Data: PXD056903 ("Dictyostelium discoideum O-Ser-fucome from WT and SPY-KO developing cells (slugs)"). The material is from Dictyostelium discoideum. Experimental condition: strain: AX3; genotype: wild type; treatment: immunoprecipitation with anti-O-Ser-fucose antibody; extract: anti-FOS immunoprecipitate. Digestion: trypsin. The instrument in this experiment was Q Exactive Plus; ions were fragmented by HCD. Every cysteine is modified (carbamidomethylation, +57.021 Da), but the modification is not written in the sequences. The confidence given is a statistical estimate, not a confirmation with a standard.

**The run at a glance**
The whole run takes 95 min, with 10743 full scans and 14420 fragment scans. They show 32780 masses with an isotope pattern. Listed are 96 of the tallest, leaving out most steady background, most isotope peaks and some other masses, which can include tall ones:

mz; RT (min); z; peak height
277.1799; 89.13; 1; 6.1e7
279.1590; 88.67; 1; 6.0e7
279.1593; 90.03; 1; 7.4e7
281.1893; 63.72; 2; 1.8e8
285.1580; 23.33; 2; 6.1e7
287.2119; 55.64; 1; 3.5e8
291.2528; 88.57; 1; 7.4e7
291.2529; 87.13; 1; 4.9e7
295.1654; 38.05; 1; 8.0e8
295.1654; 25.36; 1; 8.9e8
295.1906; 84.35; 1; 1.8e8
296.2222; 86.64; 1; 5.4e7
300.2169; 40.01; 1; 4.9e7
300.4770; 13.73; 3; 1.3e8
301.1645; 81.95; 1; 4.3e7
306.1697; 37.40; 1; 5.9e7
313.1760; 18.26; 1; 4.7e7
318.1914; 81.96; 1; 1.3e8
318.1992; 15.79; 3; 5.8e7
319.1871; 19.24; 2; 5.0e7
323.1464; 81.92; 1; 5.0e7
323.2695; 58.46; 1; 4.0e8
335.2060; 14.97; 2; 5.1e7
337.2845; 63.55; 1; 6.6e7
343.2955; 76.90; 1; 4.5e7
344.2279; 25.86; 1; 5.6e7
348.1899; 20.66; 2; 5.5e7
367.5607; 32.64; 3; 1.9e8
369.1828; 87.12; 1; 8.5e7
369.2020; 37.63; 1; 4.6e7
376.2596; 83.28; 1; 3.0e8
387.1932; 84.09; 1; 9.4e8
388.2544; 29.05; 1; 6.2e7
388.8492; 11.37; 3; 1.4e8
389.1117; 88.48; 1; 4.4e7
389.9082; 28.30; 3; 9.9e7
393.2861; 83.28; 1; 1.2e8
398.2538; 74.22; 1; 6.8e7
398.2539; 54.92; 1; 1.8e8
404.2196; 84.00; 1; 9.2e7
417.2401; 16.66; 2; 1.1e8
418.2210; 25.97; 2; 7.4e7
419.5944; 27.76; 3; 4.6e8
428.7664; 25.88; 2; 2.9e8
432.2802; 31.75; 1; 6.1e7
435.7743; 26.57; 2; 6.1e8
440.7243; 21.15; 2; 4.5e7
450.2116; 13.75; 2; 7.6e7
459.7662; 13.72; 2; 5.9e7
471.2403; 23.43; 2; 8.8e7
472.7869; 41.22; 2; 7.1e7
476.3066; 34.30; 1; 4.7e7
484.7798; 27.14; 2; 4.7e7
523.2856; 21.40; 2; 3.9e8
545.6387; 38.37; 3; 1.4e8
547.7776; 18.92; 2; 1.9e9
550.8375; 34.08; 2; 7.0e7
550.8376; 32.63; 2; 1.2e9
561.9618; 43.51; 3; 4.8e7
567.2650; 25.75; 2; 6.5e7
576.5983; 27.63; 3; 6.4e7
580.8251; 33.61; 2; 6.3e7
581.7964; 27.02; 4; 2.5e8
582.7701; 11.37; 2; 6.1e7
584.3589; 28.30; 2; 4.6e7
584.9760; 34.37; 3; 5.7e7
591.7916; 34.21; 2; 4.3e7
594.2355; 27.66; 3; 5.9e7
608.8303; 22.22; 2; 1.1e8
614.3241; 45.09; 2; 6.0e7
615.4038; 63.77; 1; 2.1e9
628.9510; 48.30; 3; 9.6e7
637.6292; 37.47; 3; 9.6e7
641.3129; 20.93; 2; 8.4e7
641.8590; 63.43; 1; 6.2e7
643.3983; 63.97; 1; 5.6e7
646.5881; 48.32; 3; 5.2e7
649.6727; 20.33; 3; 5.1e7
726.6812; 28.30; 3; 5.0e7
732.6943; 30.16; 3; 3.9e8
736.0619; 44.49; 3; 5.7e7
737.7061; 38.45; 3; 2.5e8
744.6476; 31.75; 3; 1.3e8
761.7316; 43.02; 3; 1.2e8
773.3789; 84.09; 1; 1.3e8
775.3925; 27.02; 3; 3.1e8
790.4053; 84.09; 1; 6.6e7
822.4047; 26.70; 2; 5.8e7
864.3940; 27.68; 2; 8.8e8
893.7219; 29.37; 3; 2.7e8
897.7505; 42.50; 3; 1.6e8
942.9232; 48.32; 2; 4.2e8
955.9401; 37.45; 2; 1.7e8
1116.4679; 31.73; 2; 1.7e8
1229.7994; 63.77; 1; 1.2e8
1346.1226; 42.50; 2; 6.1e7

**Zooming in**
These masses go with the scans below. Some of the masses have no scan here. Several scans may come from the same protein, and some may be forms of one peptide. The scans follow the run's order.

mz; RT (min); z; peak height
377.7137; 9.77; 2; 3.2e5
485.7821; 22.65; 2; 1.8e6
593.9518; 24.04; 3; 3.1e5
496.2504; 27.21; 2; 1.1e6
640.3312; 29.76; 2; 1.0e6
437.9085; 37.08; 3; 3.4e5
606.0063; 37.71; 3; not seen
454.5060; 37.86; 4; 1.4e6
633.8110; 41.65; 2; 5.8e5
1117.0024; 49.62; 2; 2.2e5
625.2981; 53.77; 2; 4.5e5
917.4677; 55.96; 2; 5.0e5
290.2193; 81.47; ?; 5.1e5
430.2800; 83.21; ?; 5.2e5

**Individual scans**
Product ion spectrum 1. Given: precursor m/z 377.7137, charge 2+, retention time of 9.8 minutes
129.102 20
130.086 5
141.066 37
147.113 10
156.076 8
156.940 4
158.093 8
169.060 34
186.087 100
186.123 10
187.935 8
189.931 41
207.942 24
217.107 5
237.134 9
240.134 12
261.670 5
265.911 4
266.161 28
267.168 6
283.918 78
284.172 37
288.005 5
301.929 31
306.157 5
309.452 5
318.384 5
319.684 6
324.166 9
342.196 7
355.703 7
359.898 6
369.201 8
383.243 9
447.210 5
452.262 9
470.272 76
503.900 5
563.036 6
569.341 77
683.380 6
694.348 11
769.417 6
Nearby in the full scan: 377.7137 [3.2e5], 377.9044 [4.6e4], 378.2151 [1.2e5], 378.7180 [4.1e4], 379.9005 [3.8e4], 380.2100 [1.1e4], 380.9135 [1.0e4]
Proposed peptide: ANVSVHK [0.99]
Annotation:
129.102  y1-H2O
130.086  y1-NH3
147.113  y1
158.093  a2
169.060  b2-NH3
186.087  b2
237.134  VH internal
266.161  y2-H2O
284.172  y2
306.157  SVH-H2O internal
324.166  SVH internal
342.196  y6^2
369.201  precursor-NH3^2
383.243  y3
452.262  y4-H2O
470.272  y4
569.341  y5
683.380  y6

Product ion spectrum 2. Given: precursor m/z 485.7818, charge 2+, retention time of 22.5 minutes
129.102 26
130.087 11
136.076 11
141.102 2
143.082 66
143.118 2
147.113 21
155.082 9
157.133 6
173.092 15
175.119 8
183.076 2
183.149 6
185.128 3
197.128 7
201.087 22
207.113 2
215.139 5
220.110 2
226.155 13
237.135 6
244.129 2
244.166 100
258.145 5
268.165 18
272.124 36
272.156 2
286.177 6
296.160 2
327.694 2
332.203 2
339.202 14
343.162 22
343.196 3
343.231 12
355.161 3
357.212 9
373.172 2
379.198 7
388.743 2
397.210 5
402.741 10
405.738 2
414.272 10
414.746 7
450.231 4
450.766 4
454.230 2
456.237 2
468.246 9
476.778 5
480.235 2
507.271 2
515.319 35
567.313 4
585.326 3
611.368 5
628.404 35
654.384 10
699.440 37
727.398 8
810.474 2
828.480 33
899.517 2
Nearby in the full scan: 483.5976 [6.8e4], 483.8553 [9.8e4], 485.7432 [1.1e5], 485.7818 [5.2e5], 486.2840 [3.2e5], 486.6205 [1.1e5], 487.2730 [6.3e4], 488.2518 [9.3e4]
Proposed peptide: AAEAITAVPK [0.99]
Annotation:
129.102  y1-H2O
130.087  y1-NH3
143.082  b2
147.113  y1
155.082  TA-H2O internal
157.133  AI-CO internal
173.092  TA internal
183.076  AE-H2O internal
185.128  AI internal
197.128  VP internal
201.087  AE internal
215.139  IT internal
226.155  y2-H2O
244.129  a3
244.166  y2
268.165  AVP internal
272.124  b3
286.177  AIT internal
343.162  b4
343.231  y3
357.212  AITA internal
405.738  y8-H2O^2
414.272  y4
414.746  y8^2
476.778  precursor-H2O^2
515.319  y5
628.404  y6
699.440  y7
727.398  b8
810.474  y8-H2O
828.480  y8
899.517  y9

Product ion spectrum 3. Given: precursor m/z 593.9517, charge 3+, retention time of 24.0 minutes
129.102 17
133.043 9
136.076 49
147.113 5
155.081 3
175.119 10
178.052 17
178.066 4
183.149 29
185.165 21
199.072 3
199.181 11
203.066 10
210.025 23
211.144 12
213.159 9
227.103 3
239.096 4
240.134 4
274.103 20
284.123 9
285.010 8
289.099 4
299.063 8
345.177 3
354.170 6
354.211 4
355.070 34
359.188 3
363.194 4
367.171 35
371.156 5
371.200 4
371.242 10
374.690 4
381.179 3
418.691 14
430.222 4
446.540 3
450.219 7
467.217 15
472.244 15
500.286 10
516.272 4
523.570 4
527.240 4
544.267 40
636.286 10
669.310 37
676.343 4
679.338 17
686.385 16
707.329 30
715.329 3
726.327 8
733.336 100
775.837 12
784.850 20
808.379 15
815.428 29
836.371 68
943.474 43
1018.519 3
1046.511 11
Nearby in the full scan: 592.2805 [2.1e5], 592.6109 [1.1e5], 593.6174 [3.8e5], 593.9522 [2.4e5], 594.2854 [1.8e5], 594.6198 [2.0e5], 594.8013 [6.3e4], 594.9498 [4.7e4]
Proposed peptide: RAMANYEPIPGESSEK picked at isotope +1 [0.99]
Annotation:
129.102  y1-H2O
136.076  imm Y
147.113  y1
155.081  PG internal
183.149  PI-CO internal
211.144  PI internal
227.103  EP internal
274.103  GES internal
284.123  PGE internal
345.177  y3-H2O
354.170  b6^2
359.188  b3
363.194  y3
367.171  y7^2
371.156  PGES internal
418.691  b7^2
430.222  b4
450.219  y4
467.217  b8^2
472.244  y9^2
516.272  a5
527.240  b5-NH3
544.267  b5
636.286  y6
679.338  a6
707.329  b6
715.329  y7-H2O
733.336  y7
808.379  a7
836.371  b7
943.474  y9
1018.519  a9
1046.511  b9

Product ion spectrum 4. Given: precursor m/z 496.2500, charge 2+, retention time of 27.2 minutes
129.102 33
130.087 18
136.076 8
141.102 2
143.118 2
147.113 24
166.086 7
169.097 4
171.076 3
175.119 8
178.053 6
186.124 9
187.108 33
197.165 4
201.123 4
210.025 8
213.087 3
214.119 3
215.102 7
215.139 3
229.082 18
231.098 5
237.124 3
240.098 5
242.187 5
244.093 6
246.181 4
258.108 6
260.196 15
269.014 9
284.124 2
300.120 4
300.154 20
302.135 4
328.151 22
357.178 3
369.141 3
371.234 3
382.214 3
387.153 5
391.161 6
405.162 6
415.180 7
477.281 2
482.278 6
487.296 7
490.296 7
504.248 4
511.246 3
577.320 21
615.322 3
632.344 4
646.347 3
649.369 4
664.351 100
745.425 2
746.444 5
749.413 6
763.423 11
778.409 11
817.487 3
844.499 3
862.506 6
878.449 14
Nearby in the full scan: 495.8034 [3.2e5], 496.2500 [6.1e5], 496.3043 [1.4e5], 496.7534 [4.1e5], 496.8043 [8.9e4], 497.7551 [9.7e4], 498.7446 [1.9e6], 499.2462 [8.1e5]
Proposed peptide: (+42.01)-ADVSSTELK [0.99]
Annotation:
129.102  y1-H2O
130.087  y1-NH3
147.113  y1
169.097  VS-H2O internal
187.108  VS internal
213.087  TE-H2O internal
215.102  DV internal
229.082  b2
231.098  TE internal
260.196  y2
284.124  DVS-H2O internal
300.154  a3
302.135  DVS internal
328.151  b3
371.234  y3-H2O
382.214  y7^2
405.162  SSTE internal
415.180  b4
577.320  y5
646.347  y6-H2O
664.351  y6
763.423  y7
878.449  y8
Looks chimeric with: KLDQFLVK (2+), giving b2 242.187, y2 246.181, b5 632.344, b6 745.425, b7 844.499, y7 862.506

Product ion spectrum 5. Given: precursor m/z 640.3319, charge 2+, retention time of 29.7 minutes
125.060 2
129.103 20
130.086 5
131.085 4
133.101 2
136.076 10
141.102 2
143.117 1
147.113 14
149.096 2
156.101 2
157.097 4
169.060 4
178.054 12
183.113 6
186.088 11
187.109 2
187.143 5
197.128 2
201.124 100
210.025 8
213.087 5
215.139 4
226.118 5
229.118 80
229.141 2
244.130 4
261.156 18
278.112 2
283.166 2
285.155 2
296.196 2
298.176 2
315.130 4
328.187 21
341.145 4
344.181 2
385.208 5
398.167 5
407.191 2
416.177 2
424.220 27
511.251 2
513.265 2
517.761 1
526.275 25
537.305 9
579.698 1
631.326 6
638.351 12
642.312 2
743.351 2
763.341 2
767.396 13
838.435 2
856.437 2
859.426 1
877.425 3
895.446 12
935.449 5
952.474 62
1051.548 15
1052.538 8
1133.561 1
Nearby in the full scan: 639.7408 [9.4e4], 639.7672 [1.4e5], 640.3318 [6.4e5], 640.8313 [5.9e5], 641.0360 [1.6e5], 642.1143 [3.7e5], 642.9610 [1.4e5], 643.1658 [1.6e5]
Proposed peptide: DLVGQETIYNK [0.99]
Annotation:
129.103  y1-H2O
130.086  y1-NH3
136.076  imm Y
147.113  y1
157.097  VG internal
186.088  GQ internal
187.143  TI-CO internal
197.128  TI-H2O internal
201.124  a2
215.139  TI internal
229.118  b2
244.130  y2-NH3
261.156  y2
278.112  YN internal
285.155  VGQ internal
315.130  GQE internal
328.187  b3
344.181  ETI internal
385.208  b4
407.191  y3-NH3
416.177  GQET internal
424.220  y3
513.265  b5
517.761  y9-NH3^2
526.275  y9^2
537.305  y4
631.326  precursor-H2O^2
638.351  y5
642.312  b6
743.351  b7
767.396  y6
838.435  b8-H2O
856.437  b8
895.446  y7
935.449  y8-NH3
952.474  y8
1051.548  y9
1133.561  b10

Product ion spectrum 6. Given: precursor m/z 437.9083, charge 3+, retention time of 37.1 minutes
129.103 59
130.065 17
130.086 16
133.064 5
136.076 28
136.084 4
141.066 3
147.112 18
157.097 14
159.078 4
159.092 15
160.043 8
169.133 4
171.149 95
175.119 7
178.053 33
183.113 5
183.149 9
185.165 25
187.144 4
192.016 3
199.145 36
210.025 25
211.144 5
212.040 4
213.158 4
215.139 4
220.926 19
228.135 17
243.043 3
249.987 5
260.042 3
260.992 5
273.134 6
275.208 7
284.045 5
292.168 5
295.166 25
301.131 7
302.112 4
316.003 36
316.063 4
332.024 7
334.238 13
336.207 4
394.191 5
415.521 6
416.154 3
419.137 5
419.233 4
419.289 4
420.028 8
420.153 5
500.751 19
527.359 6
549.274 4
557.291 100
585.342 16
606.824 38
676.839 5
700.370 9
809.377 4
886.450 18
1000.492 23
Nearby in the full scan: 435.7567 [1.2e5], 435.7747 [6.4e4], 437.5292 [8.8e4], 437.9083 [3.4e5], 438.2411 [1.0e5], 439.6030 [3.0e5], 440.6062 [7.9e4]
Proposed peptide: VVINWDFYKK [0.99]
Annotation:
129.103  y1-H2O
130.086  y1-NH3
136.076  imm Y
147.112  y1
159.092  imm W
171.149  a2
185.165  VI-CO internal
199.145  b2
213.158  VI internal
228.135  IN internal
273.134  NW-CO internal
275.208  y2
292.168  YK internal
301.131  NW internal
302.112  WD internal
416.154  NWD internal
500.751  y7^2
557.291  y8^2
585.342  y4
606.824  y9^2
700.370  y5
886.450  y6
1000.492  y7

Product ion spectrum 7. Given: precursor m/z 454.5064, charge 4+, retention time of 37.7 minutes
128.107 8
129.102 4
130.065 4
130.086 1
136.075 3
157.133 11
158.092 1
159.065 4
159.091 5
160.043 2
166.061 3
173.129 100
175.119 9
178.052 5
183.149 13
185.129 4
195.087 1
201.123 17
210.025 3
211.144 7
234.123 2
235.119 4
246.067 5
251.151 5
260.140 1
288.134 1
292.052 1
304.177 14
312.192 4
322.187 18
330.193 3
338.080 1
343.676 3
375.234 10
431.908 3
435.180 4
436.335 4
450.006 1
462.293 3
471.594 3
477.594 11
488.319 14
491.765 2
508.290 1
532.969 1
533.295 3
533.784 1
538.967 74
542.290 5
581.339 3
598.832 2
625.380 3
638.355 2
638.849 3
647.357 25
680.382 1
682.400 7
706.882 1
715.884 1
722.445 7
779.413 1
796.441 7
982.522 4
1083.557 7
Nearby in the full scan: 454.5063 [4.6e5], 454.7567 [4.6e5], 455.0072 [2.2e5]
Proposed peptide: SIAIHPLTWNGHISLR [0.99]
Annotation:
157.133  IA-CO internal
158.092  y1-NH3
159.091  imm W
173.129  a2
175.119  y1
183.149  PL-CO internal
185.129  IA internal
195.087  GH internal
201.123  b2
211.144  PL internal
235.119  HP internal
251.151  IH internal
260.140  TW-CO internal
288.134  TW internal
312.192  PLT internal
322.187  AIH internal
375.234  y3
431.908  y11^3
450.006  precursor-H2O^4
477.594  y12^3
488.319  y4
491.765  y8^2
538.967  y14^3
542.290  y9^2
598.832  y10^2
625.380  y5
638.355  y11-H2O^2
638.849  y11-NH3^2
647.357  y11^2
682.400  y6
706.882  y12-H2O^2
715.884  y12^2
779.413  y7-NH3
796.441  y7
982.522  y8

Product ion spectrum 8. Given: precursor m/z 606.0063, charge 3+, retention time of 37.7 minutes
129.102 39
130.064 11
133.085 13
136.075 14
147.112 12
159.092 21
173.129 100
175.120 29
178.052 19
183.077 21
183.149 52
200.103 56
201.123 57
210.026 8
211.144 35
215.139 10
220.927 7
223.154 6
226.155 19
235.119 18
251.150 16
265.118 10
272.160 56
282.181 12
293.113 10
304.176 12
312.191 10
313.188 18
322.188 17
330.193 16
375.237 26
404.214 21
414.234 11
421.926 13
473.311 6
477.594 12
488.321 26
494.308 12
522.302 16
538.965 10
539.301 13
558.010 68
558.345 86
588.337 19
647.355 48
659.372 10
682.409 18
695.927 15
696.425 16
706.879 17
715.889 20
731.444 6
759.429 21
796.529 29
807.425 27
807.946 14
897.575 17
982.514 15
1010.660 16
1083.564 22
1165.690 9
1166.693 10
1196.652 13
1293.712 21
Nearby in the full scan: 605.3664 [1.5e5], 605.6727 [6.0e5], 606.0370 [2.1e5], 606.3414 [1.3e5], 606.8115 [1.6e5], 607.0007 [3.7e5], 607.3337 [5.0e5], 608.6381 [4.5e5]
Proposed peptide: SIAIHPLTWNGHISLR picked at isotope +1 [0.99]
Annotation:
159.092  imm W
173.129  a2
175.120  y1
201.123  b2
272.160  b3
312.191  PLT internal
313.188  y5^2
322.188  AIH internal
375.237  y3
488.321  y4
494.308  a5
522.302  b5
538.965  y14^3
539.301  y14^3 isotope
647.355  y11^2
682.409  y6
706.879  y12-H2O^2
715.889  y12^2
807.946  y14^2
982.514  y8
1083.564  y9
1196.652  y10
1293.712  y11

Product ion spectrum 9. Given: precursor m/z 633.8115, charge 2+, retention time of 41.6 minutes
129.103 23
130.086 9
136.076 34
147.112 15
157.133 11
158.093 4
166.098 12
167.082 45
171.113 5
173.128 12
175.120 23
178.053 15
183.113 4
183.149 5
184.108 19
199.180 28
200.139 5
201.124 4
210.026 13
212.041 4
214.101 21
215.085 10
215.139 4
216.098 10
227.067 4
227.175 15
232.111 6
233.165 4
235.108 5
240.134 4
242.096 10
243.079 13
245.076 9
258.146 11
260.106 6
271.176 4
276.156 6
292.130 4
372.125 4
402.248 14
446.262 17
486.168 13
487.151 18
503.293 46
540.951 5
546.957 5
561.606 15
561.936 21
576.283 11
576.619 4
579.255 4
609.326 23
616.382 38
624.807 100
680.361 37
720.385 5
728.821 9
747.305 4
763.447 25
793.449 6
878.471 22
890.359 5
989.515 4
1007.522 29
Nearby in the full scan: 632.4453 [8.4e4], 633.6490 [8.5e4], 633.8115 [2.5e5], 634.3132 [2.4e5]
Proposed peptide: QMEDFLTNLR [0.99]
Annotation:
158.093  y1-NH3
175.120  y1
215.139  LT internal
216.098  TN internal
227.067  ED-H2O internal
232.111  a2
242.096  b2-H2O
243.079  b2-NH3
245.076  ED internal
260.106  b2
271.176  y2-NH3
372.125  b3-NH3
402.248  y3
486.168  b4-H2O
487.151  b4-NH3
503.293  y4
616.382  y5
624.807  precursor-H2O^2
747.305  b6-NH3
763.447  y6
878.471  y7
989.515  y8-H2O
1007.522  y8

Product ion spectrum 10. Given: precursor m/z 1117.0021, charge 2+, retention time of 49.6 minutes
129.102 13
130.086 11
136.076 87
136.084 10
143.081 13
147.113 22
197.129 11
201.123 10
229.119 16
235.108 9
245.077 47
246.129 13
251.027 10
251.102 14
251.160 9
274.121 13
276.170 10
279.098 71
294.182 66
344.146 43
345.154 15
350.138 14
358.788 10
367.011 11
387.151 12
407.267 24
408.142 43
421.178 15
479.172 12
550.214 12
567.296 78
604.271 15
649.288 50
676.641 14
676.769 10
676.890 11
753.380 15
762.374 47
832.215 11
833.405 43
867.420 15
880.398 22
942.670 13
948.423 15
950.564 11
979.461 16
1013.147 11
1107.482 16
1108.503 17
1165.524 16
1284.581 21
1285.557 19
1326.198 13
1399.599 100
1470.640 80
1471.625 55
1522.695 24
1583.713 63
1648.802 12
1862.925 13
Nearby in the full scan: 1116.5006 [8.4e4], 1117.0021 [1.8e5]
Proposed peptide: AAYDEVLADSNDTNWCLFK picked at isotope +1 [0.99]
Annotation:
129.102  y1-H2O
130.086  y1-NH3
136.076  imm Y
143.081  b2
147.113  y1
201.123  EV-CO internal
229.119  EV internal
235.108  AY internal
245.077  DE internal
246.129  CL-CO internal
251.102  YD-CO internal
274.121  CL internal
276.170  y2-H2O
279.098  YD internal
294.182  y2
344.146  DEV internal
350.138  AYD internal
407.267  y3
408.142  YDE internal
421.178  b4
550.214  b5
567.296  y4
649.288  b6
753.380  y5
762.374  b7
833.405  b8
867.420  y6
948.423  b9
1107.482  precursor-H2O^2
1284.581  y10
1399.599  y11
1470.640  y12
1583.713  y13

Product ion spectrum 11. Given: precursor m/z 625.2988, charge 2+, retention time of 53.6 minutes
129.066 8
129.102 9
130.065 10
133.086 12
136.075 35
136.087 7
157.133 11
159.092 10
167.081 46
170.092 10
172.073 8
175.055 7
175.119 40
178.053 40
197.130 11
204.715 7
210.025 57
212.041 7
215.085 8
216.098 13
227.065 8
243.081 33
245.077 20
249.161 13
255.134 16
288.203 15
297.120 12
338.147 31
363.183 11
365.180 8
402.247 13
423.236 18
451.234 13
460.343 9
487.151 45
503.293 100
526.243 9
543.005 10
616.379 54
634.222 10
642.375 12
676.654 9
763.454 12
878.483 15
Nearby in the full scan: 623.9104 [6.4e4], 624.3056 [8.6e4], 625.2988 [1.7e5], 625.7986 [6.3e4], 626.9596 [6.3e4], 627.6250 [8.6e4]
Against scan 9, the neutral mass is about 17.03 Da lighter. The peaks in common include scan 9's y1, y3, y4, y5, y6 and y7. Shifted by that mass: that scan's b2 to 243.081.
Proposed peptide: (-17.03)-QMEDFLTNLR [0.99]
Annotation:
175.119  y1
215.085  a2
216.098  TN internal
227.065  ED-H2O internal
243.081  b2
245.077  ED internal
288.203  y2
402.247  y3
487.151  b4
503.293  y4
616.379  y5
634.222  b5
763.454  y6
878.483  y7

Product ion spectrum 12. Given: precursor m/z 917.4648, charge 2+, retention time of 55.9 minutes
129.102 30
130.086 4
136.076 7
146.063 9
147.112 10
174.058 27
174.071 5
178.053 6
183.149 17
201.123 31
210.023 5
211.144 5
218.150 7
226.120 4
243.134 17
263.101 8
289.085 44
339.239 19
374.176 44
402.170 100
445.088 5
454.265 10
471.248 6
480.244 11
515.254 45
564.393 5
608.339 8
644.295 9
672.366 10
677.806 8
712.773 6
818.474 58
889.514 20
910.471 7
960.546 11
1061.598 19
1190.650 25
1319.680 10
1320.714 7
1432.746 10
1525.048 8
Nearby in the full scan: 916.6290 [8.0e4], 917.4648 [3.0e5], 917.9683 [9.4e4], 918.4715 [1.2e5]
Proposed peptide: (+42.01)-MDILEETAAPLKDFAK [0.99]
Annotation:
129.102  y1-H2O
130.086  y1-NH3
146.063  a1
147.112  y1
174.058  b1
183.149  PL-CO internal
201.123  y2-NH3
211.144  PL internal
218.150  y2
243.134  LE internal
263.101  DF internal
289.085  b2
339.239  PLK internal
374.176  a3
402.170  b3
454.265  PLKD internal
480.244  y4
515.254  b4
608.339  y5
644.295  b5
672.366  PLKDFA internal
818.474  y7
889.514  y8
960.546  y9
1061.598  y10
1190.650  y11
1319.680  y12
1432.746  y13

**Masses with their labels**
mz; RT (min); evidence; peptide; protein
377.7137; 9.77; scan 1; ANVSVHK; coaA
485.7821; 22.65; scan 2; AAEAITAVPK; ATP synthase subunit d, mitochondrial (Q86K89)
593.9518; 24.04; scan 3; RAMANYEPIPGESSEK picked at isotope +1; ATP synthase subunit d, mitochondrial (Q86K89)
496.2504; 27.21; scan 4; (+42.01)-ADVSSTELK; coaA
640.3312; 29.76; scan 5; DLVGQETIYNK; ATP synthase subunit d, mitochondrial (Q86K89)
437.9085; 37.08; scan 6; VVINWDFYKK; ATP synthase subunit d, mitochondrial (Q86K89)
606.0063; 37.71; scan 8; SIAIHPLTWNGHISLR picked at isotope +1; dscA-1
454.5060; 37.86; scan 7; SIAIHPLTWNGHISLR; dscA-1
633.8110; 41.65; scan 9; QMEDFLTNLR; ATP synthase subunit d, mitochondrial (Q86K89)
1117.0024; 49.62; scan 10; AAYDEVLADSNDTNWCLFK picked at isotope +1; coaA
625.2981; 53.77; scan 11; (-17.03)-QMEDFLTNLR; ATP synthase subunit d, mitochondrial (Q86K89)
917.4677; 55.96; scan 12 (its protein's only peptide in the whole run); (+42.01)-MDILEETAAPLKDFAK; sec61g (rests on one peptide)
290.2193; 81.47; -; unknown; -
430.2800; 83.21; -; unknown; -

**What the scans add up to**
- Scans 1, 4 and 10: 3 peptides of Coactosin (coaA, P34121). These scans cover residues 2-29 and 94-100 of its 146 residues.
- Scans 2, 3, 5, 6, 9 and 11: 5 peptides of ATP synthase subunit d, mitochondrial (DDB_G0277213, Q86K89). These scans cover residues 17-26, 86-111, 177-186 and 217-227 of its 234 residues.